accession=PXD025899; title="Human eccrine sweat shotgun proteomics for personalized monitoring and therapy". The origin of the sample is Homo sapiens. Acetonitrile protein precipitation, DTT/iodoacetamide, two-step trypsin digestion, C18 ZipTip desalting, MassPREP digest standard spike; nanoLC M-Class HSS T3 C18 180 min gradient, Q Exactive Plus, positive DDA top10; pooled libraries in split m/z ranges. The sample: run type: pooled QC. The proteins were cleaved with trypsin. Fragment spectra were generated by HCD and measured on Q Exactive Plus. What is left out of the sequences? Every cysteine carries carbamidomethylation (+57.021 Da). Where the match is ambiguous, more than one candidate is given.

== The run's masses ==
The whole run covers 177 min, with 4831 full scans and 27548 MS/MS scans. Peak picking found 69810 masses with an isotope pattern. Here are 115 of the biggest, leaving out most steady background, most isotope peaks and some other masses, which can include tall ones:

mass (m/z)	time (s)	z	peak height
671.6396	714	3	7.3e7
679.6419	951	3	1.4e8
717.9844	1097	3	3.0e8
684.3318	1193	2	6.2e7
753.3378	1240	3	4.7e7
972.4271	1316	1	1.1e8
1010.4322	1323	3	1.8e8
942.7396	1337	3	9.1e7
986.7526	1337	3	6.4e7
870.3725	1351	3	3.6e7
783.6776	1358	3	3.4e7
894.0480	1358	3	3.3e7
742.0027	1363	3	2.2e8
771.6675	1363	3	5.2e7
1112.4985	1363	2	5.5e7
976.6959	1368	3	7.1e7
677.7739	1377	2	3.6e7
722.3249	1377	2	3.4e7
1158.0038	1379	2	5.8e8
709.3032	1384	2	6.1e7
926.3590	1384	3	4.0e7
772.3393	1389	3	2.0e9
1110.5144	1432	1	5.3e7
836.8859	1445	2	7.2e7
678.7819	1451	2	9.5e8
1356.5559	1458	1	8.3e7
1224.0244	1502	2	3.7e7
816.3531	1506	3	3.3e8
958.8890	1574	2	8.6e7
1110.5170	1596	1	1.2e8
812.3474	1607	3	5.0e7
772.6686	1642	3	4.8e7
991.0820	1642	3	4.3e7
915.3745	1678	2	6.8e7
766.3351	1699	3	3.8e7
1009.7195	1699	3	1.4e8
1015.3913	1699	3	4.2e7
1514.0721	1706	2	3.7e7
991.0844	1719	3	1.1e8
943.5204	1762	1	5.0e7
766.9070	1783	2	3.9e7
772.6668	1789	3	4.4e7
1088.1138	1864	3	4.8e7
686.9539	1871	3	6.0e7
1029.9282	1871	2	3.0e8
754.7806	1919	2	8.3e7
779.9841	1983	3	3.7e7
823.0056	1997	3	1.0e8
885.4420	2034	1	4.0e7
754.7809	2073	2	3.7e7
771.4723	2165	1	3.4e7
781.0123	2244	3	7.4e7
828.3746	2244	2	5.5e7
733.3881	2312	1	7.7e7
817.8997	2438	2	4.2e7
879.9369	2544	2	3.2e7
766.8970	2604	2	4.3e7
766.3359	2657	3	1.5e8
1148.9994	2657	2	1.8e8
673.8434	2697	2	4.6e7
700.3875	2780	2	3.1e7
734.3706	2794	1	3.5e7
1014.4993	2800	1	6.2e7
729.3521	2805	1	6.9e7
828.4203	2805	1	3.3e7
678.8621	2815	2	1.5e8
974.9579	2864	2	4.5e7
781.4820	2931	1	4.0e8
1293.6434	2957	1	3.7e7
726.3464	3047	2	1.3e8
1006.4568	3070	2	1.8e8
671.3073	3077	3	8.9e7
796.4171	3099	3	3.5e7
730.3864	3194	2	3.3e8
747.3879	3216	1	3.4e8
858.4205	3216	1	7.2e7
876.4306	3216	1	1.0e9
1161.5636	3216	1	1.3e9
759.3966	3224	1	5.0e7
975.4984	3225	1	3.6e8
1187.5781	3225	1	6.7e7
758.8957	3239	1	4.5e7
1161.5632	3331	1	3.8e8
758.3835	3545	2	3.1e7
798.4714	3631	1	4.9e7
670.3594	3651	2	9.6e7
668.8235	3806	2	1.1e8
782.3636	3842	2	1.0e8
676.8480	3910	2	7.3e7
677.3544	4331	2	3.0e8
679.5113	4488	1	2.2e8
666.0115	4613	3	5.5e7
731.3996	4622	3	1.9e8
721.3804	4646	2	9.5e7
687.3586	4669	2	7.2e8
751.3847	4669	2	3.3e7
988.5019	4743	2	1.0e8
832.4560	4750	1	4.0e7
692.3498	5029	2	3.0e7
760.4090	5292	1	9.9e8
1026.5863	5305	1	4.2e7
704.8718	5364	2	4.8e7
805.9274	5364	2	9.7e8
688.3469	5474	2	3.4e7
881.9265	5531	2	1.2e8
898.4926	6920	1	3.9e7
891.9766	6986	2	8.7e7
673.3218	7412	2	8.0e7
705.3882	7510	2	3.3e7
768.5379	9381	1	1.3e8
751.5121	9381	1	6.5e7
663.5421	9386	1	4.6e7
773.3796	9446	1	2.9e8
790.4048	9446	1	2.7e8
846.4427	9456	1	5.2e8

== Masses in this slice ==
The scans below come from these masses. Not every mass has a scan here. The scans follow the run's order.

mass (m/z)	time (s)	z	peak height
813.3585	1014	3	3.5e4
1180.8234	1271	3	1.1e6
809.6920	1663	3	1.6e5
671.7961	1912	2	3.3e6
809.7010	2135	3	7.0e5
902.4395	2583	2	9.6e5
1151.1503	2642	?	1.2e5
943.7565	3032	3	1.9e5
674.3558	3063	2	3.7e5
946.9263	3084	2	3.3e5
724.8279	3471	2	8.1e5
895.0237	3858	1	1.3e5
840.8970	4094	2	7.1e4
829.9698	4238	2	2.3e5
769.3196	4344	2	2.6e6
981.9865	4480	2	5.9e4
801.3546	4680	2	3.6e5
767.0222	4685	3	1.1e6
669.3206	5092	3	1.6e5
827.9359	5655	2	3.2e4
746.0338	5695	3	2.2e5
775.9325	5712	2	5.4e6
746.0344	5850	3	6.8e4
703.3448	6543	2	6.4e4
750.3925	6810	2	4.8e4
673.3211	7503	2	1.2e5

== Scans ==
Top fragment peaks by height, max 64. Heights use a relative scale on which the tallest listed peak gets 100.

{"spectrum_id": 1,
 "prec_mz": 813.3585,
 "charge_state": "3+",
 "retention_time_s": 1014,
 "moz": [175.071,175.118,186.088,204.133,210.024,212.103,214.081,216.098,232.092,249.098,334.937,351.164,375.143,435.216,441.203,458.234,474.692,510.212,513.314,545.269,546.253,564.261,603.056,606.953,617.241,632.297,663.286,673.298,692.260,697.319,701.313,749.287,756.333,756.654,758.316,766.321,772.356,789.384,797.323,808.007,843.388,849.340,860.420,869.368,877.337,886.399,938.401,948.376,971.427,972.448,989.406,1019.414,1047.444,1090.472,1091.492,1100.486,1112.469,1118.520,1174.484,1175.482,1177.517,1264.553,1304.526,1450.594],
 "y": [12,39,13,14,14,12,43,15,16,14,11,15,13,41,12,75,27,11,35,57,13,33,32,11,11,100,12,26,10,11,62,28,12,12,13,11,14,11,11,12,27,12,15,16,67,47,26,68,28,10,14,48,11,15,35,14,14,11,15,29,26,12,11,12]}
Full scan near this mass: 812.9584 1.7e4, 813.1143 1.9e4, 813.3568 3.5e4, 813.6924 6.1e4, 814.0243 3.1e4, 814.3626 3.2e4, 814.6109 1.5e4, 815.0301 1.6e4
Proposed peptide: SSGFGQHGSGSGQSSGFGQHESGSGK (highly likely, 90%)
Annotated peaks:
y9: 886.399
b3-H2O: 214.081
y5: 435.216
y6: 564.261
y12: 1177.517
b3: 232.092
b19²⁺: 869.368
y7²⁺: 351.164
b13: 1174.484
y2: 204.133
b11: 989.406
y6-H2O: 546.253
b8: 758.316
b2: 175.071
y13: 1264.553

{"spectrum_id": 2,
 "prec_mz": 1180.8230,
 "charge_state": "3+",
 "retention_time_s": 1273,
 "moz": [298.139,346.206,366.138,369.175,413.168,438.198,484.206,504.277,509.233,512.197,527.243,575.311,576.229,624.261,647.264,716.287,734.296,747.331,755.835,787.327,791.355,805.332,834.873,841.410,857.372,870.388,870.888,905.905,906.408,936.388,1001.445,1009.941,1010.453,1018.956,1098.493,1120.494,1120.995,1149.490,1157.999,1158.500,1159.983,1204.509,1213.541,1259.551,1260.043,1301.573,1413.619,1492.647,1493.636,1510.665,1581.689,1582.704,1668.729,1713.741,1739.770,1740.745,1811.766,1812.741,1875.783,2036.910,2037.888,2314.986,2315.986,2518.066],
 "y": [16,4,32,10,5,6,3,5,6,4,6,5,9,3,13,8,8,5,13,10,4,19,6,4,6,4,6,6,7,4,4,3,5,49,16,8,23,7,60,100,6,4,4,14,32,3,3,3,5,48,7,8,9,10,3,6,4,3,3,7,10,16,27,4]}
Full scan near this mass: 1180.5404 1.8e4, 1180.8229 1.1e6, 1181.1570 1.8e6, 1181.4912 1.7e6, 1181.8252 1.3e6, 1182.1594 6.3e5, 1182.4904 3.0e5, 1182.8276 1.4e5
Proposed peptide: unassigned

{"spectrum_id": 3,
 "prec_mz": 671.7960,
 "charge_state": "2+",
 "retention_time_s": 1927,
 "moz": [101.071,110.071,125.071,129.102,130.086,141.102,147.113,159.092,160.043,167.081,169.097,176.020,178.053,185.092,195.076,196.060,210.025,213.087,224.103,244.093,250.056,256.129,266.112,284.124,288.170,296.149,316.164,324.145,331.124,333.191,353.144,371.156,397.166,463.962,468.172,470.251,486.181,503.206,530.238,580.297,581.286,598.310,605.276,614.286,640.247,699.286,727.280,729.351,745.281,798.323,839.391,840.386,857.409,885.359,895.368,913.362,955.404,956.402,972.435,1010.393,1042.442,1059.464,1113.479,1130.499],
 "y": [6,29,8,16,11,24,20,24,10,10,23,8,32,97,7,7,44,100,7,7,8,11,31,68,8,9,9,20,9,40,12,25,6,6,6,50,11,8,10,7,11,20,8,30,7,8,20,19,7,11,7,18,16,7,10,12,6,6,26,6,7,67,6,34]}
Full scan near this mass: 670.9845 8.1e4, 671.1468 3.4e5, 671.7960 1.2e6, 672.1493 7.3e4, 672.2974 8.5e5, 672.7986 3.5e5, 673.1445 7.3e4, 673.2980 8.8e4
Proposed peptide: DPASDQMQHWK (almost certain, 99%)
Annotated peaks:
b2: 213.087
a2: 185.092
b3: 284.124
y8: 1059.464
y3: 470.251
y2: 333.191
y9: 1130.499
b3-H2O: 266.112
y10²⁺: 614.286
Imm-H: 110.071
y7: 972.435
b4: 371.156
internal PA-CO: 141.102
Imm-W: 159.092
internal PA: 169.097
internal HW: 324.145
y1: 147.113
y4: 598.310
y5: 729.351
y6-NH3: 840.386
y6: 857.409
y1-H2O: 129.102
b4-H2O: 353.144
a3: 256.129
b5: 486.181
y4-NH3: 581.286
y1-NH3: 130.086
y8²⁺: 530.238
internal HW-CO: 296.149
internal SDQ: 331.124
y2-NH3: 316.164
y10-H2O²⁺: 605.276
y8-NH3: 1042.442
b2-H2O: 195.076
y4-H2O: 580.297
internal DQ: 244.093
b7: 745.281
b9: 1010.393
internal MQH: 397.166
y7-NH3 13C: 956.402
Imm-Q: 101.071
y7-NH3: 955.404
b5-H2O: 468.172
y9-NH3: 1113.479

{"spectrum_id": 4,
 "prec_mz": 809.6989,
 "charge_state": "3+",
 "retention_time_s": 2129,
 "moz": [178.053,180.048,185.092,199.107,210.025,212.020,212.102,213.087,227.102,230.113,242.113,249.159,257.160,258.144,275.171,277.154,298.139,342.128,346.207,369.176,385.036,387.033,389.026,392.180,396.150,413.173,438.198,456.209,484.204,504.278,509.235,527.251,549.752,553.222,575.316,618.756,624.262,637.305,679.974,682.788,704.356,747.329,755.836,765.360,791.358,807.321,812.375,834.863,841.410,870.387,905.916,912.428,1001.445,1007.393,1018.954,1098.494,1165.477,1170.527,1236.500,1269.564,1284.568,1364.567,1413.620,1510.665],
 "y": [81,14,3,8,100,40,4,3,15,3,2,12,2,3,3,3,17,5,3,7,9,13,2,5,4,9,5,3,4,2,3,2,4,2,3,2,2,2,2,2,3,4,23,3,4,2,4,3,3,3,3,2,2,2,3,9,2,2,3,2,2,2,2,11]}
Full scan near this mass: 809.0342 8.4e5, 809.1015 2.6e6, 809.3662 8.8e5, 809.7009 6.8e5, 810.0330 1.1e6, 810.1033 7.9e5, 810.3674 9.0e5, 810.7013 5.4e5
Proposed peptide: unidentified

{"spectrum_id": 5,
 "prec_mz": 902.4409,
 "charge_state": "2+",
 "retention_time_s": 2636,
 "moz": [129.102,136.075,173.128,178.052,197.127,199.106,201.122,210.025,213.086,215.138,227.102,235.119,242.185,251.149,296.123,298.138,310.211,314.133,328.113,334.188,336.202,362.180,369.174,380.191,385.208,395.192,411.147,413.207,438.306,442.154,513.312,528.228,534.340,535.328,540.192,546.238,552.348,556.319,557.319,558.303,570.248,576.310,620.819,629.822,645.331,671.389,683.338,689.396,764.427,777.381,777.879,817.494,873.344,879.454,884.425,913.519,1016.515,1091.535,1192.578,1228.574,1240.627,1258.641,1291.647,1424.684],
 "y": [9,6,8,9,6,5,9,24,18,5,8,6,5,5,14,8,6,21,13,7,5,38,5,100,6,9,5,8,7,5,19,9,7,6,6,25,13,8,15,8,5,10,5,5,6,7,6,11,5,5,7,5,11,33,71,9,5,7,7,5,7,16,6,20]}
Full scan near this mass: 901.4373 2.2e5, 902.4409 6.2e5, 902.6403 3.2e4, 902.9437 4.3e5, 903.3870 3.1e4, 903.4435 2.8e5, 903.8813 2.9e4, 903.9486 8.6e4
Proposed peptide: ELHPVLKNPDDPDTVD (highly likely, 90%)
Annotated peaks:
b3: 380.191
b3-H2O: 362.180
y5: 546.238
internal PDT: 314.133
y13: 1424.684
internal PD: 213.086
b11: 1258.641
internal PDT-H2O: 296.123
internal PVLKN: 552.348
internal PDD: 328.113
b6: 689.396
y8: 873.344
b5: 576.310
y5-H2O: 528.228
internal TV: 201.122
b8-H2O: 913.519
b5-H2O: 558.303
internal TV-CO: 173.128
b6-H2O: 671.389
b14-NH3²⁺: 777.879
b11-H2O: 1240.627
internal HPV: 334.188
internal PVLK: 438.306
internal PV: 197.127
internal HP: 235.119
internal PVL: 310.211
internal PDDPD: 540.192
internal NPDD: 442.154
b14-H2O²⁺: 777.381
internal LK: 242.185
b11²⁺: 629.822
a2: 215.138
b7: 817.494
y11: 1228.574
b11-H2O²⁺: 620.819
internal LH: 251.149

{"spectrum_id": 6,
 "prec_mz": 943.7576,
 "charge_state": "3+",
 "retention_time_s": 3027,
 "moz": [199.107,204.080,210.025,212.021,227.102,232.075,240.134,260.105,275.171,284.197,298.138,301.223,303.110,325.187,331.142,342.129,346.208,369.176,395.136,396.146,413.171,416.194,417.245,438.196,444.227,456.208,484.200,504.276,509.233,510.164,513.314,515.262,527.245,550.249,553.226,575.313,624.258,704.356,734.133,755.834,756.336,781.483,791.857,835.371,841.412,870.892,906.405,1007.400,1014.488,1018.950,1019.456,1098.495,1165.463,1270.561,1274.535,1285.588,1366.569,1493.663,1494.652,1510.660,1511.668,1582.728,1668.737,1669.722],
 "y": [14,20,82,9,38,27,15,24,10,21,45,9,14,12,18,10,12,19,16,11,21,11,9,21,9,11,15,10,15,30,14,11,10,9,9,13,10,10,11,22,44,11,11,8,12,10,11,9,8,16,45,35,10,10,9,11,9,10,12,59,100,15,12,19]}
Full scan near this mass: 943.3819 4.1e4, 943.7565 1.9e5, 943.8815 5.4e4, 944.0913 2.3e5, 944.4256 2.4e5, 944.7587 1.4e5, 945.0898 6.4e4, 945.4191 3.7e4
Proposed peptide: ALVCAYDPEAASAPGSGNPCHEASAAQK (almost certain, 99%)
Annotated peaks:
y15 13C: 1511.668
y15: 1510.660
internal PEA: 298.138
b9: 1019.456
y10: 1098.495
internal CAYD: 510.164
y15²⁺: 755.834
b3: 284.197
internal PEAA: 369.176
internal VCA: 331.142
y21²⁺: 1018.950
internal CAY: 395.136
y6: 575.313
y3: 346.208
y8: 841.412
y17: 1668.737
internal PEAAS: 456.208
b5: 515.262
internal PEAASA: 527.245
y5: 504.276
internal DPE: 342.129
y7: 704.356
y2: 275.171
y4: 417.245
b4: 444.227

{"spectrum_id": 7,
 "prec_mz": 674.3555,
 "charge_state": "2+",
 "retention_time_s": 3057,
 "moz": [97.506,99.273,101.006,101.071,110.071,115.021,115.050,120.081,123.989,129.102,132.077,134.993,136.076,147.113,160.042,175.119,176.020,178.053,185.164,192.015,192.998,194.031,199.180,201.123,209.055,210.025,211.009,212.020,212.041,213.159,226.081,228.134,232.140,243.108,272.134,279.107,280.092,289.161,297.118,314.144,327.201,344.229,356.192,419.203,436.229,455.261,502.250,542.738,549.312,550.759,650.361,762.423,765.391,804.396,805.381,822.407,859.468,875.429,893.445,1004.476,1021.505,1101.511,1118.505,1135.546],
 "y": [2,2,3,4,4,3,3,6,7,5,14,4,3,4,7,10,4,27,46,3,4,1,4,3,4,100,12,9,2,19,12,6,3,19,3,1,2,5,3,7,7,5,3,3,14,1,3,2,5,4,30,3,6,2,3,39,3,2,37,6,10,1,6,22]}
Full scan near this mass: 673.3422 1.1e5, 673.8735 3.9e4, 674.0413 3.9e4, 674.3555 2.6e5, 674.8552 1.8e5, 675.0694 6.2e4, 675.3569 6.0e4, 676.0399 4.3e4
Proposed peptide: VINQAGDTIFNR (almost certain, 99%)
Annotated peaks:
a2: 185.164
y7: 822.407
y8: 893.445
y5: 650.361
y10: 1135.546
internal NQ: 243.108
b2: 213.159
y3: 436.229
y1: 175.119
y9: 1021.505
internal NQA: 314.144
b3: 327.201
y6: 765.391
Imm-F: 120.081
internal IN: 228.134
y9-NH3: 1004.476
y4: 549.312
y2: 289.161
Imm-Q: 101.071
y2-NH3: 272.134
y3-NH3: 419.203
y7-NH3: 805.381
y9-H2O²⁺: 502.250
internal INQ: 356.192
y8-H2O: 875.429
y7-H2O: 804.396
b4: 455.261

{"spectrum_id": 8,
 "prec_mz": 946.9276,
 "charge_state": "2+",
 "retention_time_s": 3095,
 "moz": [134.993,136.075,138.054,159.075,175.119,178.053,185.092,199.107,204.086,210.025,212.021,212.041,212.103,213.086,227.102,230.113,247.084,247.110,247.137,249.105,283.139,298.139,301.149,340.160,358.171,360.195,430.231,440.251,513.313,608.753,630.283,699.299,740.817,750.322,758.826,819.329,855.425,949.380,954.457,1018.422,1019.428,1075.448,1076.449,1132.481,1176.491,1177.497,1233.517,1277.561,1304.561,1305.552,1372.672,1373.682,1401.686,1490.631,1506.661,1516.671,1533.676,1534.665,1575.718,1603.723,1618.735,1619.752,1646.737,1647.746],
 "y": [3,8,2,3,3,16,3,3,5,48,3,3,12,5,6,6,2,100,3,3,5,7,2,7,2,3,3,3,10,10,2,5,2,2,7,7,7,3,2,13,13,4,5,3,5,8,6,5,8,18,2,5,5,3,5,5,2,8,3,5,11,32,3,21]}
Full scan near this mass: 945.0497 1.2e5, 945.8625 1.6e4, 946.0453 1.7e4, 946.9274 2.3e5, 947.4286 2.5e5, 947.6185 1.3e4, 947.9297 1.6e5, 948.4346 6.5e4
Proposed peptide: MDERGTEGAAGTGAQTLPM (highly likely, 90%)
Annotated peaks:
y2: 247.110
b10 13C: 1019.428
b10: 1018.422
internal AGT-H2O: 212.103
b13-NH3²⁺: 608.753
b14: 1304.561
b12 13C: 1177.497
b16-NH3²⁺: 758.826
b7: 819.329
b13: 1233.517
internal AGT: 230.113
b12: 1176.491
internal AQT-H2O: 283.139
b11 13C: 1076.449
b11: 1075.448
y3: 360.195
b17: 1646.737
internal QTLP: 440.251
b16: 1533.676
internal TGAQ: 358.171
internal AQT: 301.149

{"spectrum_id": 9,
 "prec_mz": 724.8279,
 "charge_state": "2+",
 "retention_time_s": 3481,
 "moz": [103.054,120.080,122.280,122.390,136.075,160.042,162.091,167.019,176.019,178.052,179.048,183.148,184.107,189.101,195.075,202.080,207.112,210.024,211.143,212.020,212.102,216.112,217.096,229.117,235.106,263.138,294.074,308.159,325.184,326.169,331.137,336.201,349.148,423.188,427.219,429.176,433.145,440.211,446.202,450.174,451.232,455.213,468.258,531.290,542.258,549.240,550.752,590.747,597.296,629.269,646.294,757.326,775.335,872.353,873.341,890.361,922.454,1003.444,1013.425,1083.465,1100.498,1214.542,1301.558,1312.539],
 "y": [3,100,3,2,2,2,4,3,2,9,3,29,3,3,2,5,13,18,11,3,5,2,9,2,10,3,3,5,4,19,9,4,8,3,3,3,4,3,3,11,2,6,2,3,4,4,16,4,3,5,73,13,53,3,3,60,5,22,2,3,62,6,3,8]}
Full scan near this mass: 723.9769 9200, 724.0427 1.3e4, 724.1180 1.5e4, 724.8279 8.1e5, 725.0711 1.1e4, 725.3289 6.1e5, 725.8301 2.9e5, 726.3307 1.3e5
Proposed peptide: YAENVPHNM[+15.9949]TEK (about even, 45%); or YANEVPHNM[+15.9949]TEK (less likely, 10%)
Annotated peaks for the first candidate:
y6: 775.335
a2: 207.112
y6-H2O: 757.326
b2: 235.106
b2-H2O: 217.096
y10: 1214.542
Imm-Y: 136.075

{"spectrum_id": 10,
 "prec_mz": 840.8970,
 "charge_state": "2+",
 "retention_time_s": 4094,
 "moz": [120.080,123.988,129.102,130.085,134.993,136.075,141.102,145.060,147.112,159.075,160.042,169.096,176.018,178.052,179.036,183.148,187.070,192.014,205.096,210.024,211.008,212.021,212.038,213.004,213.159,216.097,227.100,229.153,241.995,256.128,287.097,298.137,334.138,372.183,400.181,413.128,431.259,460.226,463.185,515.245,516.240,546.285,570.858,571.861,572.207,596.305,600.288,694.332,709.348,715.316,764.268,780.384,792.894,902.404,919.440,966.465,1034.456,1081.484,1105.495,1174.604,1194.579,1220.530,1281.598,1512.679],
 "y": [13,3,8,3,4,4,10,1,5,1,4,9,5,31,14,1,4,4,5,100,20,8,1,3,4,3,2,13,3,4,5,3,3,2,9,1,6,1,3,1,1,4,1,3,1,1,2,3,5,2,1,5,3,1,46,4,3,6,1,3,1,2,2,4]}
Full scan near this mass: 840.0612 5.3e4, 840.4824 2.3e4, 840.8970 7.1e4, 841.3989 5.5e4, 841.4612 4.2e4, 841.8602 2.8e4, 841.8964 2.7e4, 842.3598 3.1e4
Proposed peptide: PASGSSIDWAYDNGIK (almost certain, 99%)
Annotated peaks:
a2: 141.102
b5: 400.181
b2: 169.096
y1-H2O: 129.102
y9: 1081.484
y4: 431.259
y7: 780.384
y6: 709.348
y1: 147.112
y8: 966.465
y5: 546.285
Imm-Y: 136.075
b3: 256.128
y14: 1512.679
y1-NH3: 130.085
y11: 1281.598
b8: 715.316
a5: 372.183
y10: 1194.579

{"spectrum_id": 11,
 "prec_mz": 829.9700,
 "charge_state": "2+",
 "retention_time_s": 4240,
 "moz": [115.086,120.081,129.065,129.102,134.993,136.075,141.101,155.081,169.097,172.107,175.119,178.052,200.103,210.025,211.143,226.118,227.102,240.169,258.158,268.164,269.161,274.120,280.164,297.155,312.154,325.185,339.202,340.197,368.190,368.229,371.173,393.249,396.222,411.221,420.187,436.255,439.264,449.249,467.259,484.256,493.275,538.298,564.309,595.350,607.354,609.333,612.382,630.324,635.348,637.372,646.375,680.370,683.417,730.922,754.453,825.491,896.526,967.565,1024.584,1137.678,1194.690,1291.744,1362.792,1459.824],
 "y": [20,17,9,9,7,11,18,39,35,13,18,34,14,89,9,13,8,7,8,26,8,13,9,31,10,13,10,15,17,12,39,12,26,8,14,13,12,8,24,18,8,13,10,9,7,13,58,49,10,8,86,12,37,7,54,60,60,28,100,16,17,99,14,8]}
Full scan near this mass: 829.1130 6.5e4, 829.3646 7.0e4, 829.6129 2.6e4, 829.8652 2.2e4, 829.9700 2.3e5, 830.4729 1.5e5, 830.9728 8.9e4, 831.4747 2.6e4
Proposed peptide: GAAPAPGLGAAAAAPGALVR (almost certain, 99%)
Annotated peaks:
y12: 1024.584
y15: 1291.744
y15²⁺: 646.375
y10: 896.526
y9: 825.491
y6: 612.382
y8: 754.453
internal PG: 155.081
y7: 683.417
internal AP: 169.097
b4: 297.155
y11: 967.565
internal PGLGA: 396.222
internal PGL: 268.164
internal PGLGAA: 467.259
y1: 175.119
internal AP-CO: 141.101
y14: 1194.690
b5: 368.190
y13: 1137.678
a5: 340.197
y16: 1362.792
b3: 200.103
internal PGLG: 325.185
internal APG: 226.118
a3: 172.107
internal PAPGL: 436.255
b8: 635.348
internal APGL: 339.202
b2: 129.065
y6-NH3: 595.350
y17: 1459.824
a4: 269.161
internal PAPGLG: 493.275
a8: 607.354

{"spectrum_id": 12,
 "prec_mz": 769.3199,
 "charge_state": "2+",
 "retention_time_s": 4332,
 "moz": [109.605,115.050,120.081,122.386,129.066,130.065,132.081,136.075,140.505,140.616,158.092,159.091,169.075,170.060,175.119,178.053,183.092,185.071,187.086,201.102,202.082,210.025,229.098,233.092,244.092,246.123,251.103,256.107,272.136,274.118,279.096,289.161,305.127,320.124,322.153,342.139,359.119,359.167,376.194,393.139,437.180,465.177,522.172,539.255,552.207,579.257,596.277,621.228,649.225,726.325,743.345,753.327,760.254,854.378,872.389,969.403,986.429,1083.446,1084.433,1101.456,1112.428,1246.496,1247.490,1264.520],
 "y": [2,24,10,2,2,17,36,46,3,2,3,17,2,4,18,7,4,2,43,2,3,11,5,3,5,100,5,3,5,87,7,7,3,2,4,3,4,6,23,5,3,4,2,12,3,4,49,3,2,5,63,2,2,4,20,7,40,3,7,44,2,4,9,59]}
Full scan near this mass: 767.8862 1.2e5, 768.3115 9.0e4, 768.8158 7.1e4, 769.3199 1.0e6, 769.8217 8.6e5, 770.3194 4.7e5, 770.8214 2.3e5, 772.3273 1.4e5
Proposed peptide: SWYDNEFGYSNR (almost certain, 99%)
Annotated peaks:
a2: 246.123
b2: 274.118
y6: 743.345
y10: 1264.520
y5: 596.277
Imm-Y: 136.075
y9: 1101.456
y8: 986.429
y3: 376.194
y7: 872.389
y1: 175.119
Imm-W: 159.091
y4: 539.255
Imm-F: 120.081
y10-NH3: 1247.490
internal YD: 279.096
y8-NH3: 969.403
y9-NH3: 1084.433
y2: 289.161
y3-NH3: 359.167
y2-NH3: 272.136
internal NE: 244.092
y6-NH3: 726.325
internal YS: 251.103
internal YDN: 393.139
internal DNE: 359.119
y7-H2O: 854.378
internal WYD: 465.177
internal SN: 202.082
b3: 437.180
y1-NH3: 158.092
y9-H2O: 1083.446
b4: 552.207
b2-H2O: 256.107
internal YS-H2O: 233.092
b5-NH3: 649.225

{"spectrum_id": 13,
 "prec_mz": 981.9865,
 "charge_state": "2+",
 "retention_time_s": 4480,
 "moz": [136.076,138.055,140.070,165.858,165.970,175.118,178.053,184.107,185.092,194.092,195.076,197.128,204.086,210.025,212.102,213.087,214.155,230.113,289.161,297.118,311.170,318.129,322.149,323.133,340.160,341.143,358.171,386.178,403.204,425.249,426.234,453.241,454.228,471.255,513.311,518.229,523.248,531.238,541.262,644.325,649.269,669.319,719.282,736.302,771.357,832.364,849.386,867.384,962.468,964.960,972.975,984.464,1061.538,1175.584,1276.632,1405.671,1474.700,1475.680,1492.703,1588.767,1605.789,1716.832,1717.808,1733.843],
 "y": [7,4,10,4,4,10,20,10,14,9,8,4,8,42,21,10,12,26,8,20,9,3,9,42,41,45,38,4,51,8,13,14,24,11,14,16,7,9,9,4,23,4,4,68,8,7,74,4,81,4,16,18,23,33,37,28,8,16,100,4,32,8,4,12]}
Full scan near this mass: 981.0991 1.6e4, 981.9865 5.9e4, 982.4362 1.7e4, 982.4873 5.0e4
Proposed peptide: QTQISETNVILSMDNNR (highly likely, 90%)
Annotated peaks:
y13: 1492.703
y8: 962.468
y7: 849.386
y6: 736.302
y3: 403.204
b3-NH3: 341.143
b3-H2O: 340.160
b3: 358.171
y11: 1276.632
y10: 1175.584
y14: 1605.789
y12: 1405.671
b2: 230.113
b4-NH3: 454.228
y5: 649.269
y9: 1061.538
b2-H2O: 212.102
b9-NH3: 984.464
y4: 518.229
parent-H2O²⁺: 972.975
y13-NH3: 1475.680
b4-H2O: 453.241
y15: 1733.843
b4: 471.255
b2-NH3: 213.087
y1: 175.118
b5-NH3: 541.262
y13-H2O: 1474.700
y2: 289.161
y7-NH3: 832.364
y6-NH3: 719.282
b6-H2O: 669.319
y14-NH3: 1588.767
y3-NH3: 386.178
internal SET: 318.129

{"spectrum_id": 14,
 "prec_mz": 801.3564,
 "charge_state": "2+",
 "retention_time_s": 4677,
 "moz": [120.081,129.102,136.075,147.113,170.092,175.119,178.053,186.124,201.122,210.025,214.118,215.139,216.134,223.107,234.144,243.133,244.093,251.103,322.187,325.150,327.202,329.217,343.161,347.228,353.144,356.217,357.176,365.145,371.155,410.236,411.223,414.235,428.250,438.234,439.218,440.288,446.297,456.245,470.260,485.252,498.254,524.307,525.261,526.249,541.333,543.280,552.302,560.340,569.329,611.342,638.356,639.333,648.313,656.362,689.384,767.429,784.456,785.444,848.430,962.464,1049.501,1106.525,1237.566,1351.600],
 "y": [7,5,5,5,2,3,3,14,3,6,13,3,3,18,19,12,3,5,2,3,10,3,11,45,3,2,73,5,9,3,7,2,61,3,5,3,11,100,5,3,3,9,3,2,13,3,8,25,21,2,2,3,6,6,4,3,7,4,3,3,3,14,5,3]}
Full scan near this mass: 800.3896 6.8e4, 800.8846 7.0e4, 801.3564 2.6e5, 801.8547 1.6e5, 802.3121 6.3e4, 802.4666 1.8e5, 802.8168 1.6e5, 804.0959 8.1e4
Proposed peptide: SYNMGSNSIYYFR (highly likely, 90%)
Annotated peaks:
a2: 223.107
y9: 1106.525
Imm-F: 120.081
y4: 648.313
b2: 251.103
Imm-Y: 136.075
b3: 365.145
y10: 1237.566
y1: 175.119
y11: 1351.600
y8: 1049.501
y6: 848.430
y7: 962.464
y3: 485.252
y2: 322.187

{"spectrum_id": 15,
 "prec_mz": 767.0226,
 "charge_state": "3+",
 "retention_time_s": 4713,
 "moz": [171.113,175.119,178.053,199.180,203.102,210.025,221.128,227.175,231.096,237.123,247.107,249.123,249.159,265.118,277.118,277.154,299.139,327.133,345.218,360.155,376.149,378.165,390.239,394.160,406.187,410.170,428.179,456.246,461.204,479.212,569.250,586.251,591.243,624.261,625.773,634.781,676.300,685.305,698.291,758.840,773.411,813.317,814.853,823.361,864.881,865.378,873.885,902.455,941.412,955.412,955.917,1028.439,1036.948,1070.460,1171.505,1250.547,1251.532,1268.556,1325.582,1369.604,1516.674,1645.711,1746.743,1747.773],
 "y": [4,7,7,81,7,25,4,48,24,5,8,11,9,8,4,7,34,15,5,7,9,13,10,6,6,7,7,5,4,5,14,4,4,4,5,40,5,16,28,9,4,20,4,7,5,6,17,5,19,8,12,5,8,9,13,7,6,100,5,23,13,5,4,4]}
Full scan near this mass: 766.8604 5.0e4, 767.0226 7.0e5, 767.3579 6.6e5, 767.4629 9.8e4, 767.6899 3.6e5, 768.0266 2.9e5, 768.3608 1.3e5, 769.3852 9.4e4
Proposed peptide: LLYYTEFTPTEKDEYACR (almost certain, 99%)
Annotated peaks:
y10: 1268.556
a2: 199.180
b2: 227.175
y10²⁺: 634.781
internal YY-CO: 299.139
y5: 698.291
internal TE: 231.096
y11: 1369.604
y6: 813.317
y7: 941.412
y14²⁺: 873.885
y11²⁺: 685.305
internal YY: 327.133
y4: 569.250
y9: 1171.505
internal TEF: 378.165
y12: 1516.674
y15²⁺ 13C: 955.917
internal FT: 249.123
b3: 390.239
y8: 1070.460
y12²⁺: 758.840
internal LY-CO: 249.159
internal YTE-H2O: 376.149
internal YT-H2O: 247.107
y15²⁺: 955.412
internal YT: 265.118
y16²⁺: 1036.948
internal YYT-H2O: 410.170
internal TEF-H2O: 360.155
internal YYT: 428.179
y1: 175.119
y10-H2O: 1250.547
y13²⁺: 823.361
internal LY: 277.154
internal TE-CO: 203.102
y14-NH3²⁺: 865.378
internal YTE: 394.160
y3: 406.187
y10-NH3: 1251.532
y13: 1645.711
internal TEFT: 479.212
internal YT-CO: 237.123
y14-H2O²⁺: 864.881
internal PTEK: 456.246
y10-H2O²⁺: 625.773
y16-NH3²⁺: 1028.439
y11-H2O²⁺: 676.300
internal FT-CO: 221.128
internal EF: 277.118
y9²⁺: 586.251
y13-NH3²⁺: 814.853

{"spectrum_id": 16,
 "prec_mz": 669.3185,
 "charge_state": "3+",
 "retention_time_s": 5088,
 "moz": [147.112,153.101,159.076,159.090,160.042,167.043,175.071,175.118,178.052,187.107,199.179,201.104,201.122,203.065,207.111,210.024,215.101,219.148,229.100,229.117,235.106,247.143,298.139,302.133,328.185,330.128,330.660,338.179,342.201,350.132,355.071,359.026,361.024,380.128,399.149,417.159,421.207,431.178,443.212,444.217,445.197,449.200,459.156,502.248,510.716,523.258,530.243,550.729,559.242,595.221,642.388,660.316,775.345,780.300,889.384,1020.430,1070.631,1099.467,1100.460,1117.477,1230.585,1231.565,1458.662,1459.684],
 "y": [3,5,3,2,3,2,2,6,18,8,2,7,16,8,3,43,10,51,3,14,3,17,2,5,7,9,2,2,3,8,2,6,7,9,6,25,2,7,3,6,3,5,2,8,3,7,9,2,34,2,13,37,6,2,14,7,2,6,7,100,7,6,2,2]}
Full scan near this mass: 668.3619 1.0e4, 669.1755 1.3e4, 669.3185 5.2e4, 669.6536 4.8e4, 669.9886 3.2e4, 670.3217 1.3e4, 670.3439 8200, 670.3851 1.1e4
Proposed peptide: VFSDVDLIPMNDHNAYR (almost certain, 99%)
Annotated peaks:
y9: 1117.477
a2: 219.148
y5: 660.316
y9²⁺: 559.242
internal SDVD: 417.159
b2: 247.143
internal DL-CO: 201.122
y7: 889.384
internal DL: 229.117
internal DV: 215.101
internal DVD: 330.128
internal DV-CO: 187.107
internal FSD: 350.132
internal SD: 203.065
y4: 523.258
y9-NH3: 1100.460
internal PM-CO: 201.104
internal VDL: 328.185
y8: 1020.430
y6: 775.345
y9-H2O: 1099.467
y1: 175.118
b4: 449.200
internal SDV: 302.133
y8²⁺: 510.716
internal PM: 229.100
internal DVDL: 443.212
internal FS-CO: 207.111
y7²⁺: 445.197
internal DLI: 342.201
internal FS: 235.106
y9-NH3²⁺: 550.729
internal PMNDH: 595.221
y5²⁺: 330.660
a4: 421.207
y12: 1458.662
internal SD-CO: 175.071
y2: 338.179

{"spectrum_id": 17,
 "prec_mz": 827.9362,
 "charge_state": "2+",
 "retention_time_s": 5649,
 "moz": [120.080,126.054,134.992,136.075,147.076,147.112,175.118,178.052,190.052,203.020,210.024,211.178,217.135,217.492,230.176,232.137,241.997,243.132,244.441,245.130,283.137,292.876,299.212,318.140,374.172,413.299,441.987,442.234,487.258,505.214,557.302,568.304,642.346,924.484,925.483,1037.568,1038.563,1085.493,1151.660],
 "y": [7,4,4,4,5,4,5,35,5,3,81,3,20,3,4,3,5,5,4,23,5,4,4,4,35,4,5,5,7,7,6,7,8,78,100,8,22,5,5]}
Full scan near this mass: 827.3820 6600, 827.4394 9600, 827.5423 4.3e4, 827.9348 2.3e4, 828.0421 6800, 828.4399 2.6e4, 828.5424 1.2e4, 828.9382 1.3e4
Proposed peptide: MLEMLLPGQPEAVAR (almost certain, 99%)
Annotated peaks:
y9: 924.484
b3: 374.172
b2: 245.130
a2: 217.135
y10: 1037.568
y6: 642.346
b4: 505.214
internal LEML: 487.258
internal PGQ: 283.137
y1: 175.118

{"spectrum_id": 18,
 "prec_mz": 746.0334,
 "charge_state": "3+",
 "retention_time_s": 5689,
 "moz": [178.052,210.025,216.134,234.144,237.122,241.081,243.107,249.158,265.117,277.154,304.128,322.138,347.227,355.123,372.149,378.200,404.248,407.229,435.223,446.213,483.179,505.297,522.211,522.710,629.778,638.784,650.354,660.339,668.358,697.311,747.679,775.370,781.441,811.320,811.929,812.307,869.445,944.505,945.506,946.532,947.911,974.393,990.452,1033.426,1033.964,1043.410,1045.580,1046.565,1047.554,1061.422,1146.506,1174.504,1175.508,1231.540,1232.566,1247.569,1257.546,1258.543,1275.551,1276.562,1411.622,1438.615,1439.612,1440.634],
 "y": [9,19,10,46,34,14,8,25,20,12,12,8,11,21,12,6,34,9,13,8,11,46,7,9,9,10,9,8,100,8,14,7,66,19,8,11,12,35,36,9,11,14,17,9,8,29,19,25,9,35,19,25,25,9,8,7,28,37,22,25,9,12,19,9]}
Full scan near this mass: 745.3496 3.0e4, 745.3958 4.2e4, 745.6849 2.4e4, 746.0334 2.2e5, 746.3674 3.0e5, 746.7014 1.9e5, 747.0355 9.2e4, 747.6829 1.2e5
Proposed peptide: QENQDGRYSLTYIYTGLSK (highly likely, 90%)
Annotated peaks:
y6: 668.358
y7: 781.441
y2: 234.144
y5: 505.297
y8 13C: 945.506
b9-NH3: 1061.422
y8: 944.505
internal TY-CO: 237.122
y4: 404.248
b10-NH3 13C: 1175.508
b11-NH3 13C: 1276.562
internal YI-CO: 249.158
b10-NH3: 1174.504
b11-NH3: 1275.551
b3-NH3: 355.123
internal TY: 265.117
b12-NH3 13C: 1439.612
b2-NH3: 241.081
b8-NH3: 974.393
internal IYTG: 435.223
b12-NH3: 1438.615
internal YI: 277.154
b3: 372.149
internal YTG-H2O: 304.128
b4-NH3: 483.179
y3: 347.227
y2-H2O: 216.134
y6-H2O: 650.354
internal YTG: 322.138
internal NQ: 243.107
internal LTY: 378.200

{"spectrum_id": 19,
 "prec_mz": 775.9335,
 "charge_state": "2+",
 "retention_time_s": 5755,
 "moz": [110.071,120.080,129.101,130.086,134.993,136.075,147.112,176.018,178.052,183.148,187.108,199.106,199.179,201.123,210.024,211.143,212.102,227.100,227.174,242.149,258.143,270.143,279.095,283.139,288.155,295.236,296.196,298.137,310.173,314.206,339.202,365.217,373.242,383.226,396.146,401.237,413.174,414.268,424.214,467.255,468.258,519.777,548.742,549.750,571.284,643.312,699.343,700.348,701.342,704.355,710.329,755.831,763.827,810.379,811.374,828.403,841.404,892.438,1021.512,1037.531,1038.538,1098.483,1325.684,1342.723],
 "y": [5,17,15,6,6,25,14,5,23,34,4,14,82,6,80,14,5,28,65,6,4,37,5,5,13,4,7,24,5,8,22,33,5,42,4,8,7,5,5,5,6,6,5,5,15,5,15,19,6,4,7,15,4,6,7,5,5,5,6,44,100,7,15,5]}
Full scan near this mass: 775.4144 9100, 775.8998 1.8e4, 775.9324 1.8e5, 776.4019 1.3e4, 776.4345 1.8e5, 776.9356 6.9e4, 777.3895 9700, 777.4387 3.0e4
Proposed peptide: LISSIPLQGAFNYK (almost certain, 99%)
Annotated peaks:
a2: 199.179
b2: 227.174
y9: 1037.531
b4-H2O: 383.226
internal ISS-H2O: 270.143
Imm-Y: 136.075
internal PLQ: 339.202
Imm-F: 120.080
y6: 699.343
y1-H2O: 129.101
y4: 571.284
y1: 147.112
internal ISS: 288.155
b4: 401.237
b3: 314.206
b3-H2O: 296.196
y1-NH3: 130.086
y7-NH3: 810.379
a4: 373.242
y3: 424.214
y2: 310.173
internal PLQGA: 467.255

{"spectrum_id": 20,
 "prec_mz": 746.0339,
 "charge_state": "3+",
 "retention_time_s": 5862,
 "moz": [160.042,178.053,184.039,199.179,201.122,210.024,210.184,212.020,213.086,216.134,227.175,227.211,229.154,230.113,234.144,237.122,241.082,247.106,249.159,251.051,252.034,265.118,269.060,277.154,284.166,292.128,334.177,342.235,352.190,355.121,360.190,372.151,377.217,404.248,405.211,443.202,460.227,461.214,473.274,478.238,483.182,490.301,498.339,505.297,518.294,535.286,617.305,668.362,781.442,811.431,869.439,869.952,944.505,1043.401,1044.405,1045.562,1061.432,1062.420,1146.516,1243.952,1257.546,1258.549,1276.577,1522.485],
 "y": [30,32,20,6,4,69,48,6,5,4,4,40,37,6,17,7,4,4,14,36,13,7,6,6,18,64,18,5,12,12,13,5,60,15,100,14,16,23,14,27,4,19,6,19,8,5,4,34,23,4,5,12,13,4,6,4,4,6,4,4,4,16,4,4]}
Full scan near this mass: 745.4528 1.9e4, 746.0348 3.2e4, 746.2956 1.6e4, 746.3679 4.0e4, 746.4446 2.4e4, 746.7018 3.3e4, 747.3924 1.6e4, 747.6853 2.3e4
Same precursor as scan 18, but 3 min later. Shared peaks include scan 18's b3, y2, y4, y5, y6, y7 and y8.
Proposed peptide: QENQDGRYSLTYIYTGLSK (almost certain, 99%)
Annotated peaks:
y6: 668.362
y7: 781.442
y5: 505.297
y2: 234.144
y4: 404.248
y8: 944.505
b3-NH3: 355.121
a2: 230.113
b3: 372.151
y2-H2O: 216.134
b2-NH3: 241.082
y14²⁺: 811.431
y9: 1045.562
b4-NH3: 483.182
b9-NH3: 1061.432

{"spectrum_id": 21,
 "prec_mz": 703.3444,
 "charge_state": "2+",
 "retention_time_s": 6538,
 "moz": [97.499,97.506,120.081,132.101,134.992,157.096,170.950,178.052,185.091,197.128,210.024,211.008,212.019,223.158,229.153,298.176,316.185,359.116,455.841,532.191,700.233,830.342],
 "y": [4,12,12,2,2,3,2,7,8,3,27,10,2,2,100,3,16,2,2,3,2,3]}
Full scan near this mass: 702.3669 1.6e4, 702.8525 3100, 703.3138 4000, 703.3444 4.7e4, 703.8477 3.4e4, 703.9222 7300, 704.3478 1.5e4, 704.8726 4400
Proposed peptide: ATGEDENILFSPL (more likely than not, 80%)
Annotated peaks:
y2: 229.153
y3: 316.185
Imm-F: 120.081
internal SP: 185.091
internal SP-CO: 157.096
b8: 830.342
y3-H2O: 298.176
b7-NH3: 700.233
y1: 132.101

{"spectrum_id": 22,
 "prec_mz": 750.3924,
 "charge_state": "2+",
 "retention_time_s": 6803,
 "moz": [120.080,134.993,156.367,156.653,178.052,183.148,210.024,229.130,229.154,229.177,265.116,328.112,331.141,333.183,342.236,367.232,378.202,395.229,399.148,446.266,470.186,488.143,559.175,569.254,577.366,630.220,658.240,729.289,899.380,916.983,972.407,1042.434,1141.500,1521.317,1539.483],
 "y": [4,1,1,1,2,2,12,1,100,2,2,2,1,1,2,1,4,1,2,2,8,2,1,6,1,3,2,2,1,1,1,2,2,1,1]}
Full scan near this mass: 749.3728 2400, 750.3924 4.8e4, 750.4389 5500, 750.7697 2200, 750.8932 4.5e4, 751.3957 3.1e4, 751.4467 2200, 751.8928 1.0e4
Proposed peptide: TIQGTDTPCIAIIP (less likely, 35%)
Annotated peaks:
y2: 229.154
y3: 342.236
b11-NH3: 1141.500

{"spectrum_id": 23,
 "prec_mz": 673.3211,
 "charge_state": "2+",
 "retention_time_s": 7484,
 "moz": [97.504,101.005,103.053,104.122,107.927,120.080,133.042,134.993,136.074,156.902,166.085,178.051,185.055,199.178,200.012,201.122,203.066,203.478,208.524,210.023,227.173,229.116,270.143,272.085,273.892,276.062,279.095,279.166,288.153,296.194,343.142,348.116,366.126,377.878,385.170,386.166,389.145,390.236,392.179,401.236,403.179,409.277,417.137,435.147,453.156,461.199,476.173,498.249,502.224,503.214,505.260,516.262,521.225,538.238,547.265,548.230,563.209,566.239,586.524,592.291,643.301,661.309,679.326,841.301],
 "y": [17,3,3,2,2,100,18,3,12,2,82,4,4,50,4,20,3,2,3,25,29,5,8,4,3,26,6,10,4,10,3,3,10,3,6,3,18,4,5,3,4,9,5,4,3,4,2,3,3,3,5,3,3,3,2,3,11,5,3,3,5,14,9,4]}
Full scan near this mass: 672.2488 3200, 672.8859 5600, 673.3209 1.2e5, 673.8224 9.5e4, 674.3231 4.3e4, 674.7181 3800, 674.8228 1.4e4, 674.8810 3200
Proposed peptide: LIYDSSLCDLF (almost certain, 99%)
Annotated peaks:
Imm-F: 120.080
y1: 166.085
a2: 199.178
b2: 227.173
internal CD: 276.062
internal SL: 201.122
Imm-C(cam): 133.042
internal LCD: 389.145
b6-H2O: 661.309
Imm-Y: 136.074
y2: 279.166
internal YDS: 366.126
b6: 679.326
internal SSL-H2O: 270.143
internal YD: 279.095
internal DL: 229.116
internal IYD: 392.179
b4: 505.260
internal SSL: 288.153
internal DS-H2O: 185.055
b3: 390.236
internal DSSL: 403.179
internal DS: 203.066
internal YDS-H2O: 348.116
internal YDSS: 453.156
b5: 592.291
internal LCDL: 502.224
internal SLCD: 476.173

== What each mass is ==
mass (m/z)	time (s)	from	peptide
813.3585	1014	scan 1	SSGFGQHGSGSGQSSGFGQHESGSGK
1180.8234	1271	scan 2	unknown
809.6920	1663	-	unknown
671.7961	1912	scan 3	DPASDQMQHWK
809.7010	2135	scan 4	unknown
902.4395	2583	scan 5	ELHPVLKNPDDPDTVD
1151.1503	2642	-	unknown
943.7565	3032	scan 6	ALVCAYDPEAASAPGSGNPCHEASAAQK
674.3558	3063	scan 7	VINQAGDTIFNR
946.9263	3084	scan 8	MDERGTEGAAGTGAQTLPM
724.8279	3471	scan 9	YAENVPHNM[+15.9949]TEK (only a guess)
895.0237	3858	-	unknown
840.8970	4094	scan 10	PASGSSIDWAYDNGIK
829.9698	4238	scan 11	GAAPAPGLGAAAAAPGALVR
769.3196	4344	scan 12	SWYDNEFGYSNR
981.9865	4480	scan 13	QTQISETNVILSMDNNR
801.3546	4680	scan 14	SYNMGSNSIYYFR
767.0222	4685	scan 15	LLYYTEFTPTEKDEYACR
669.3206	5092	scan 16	VFSDVDLIPMNDHNAYR
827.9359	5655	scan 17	MLEMLLPGQPEAVAR
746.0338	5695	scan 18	QENQDGRYSLTYIYTGLSK
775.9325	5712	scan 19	LISSIPLQGAFNYK
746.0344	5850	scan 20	QENQDGRYSLTYIYTGLSK
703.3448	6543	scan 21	ATGEDENILFSPL (uncertain)
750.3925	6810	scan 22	TIQGTDTPCIAIIP (only a guess)
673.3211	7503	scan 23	LIYDSSLCDLF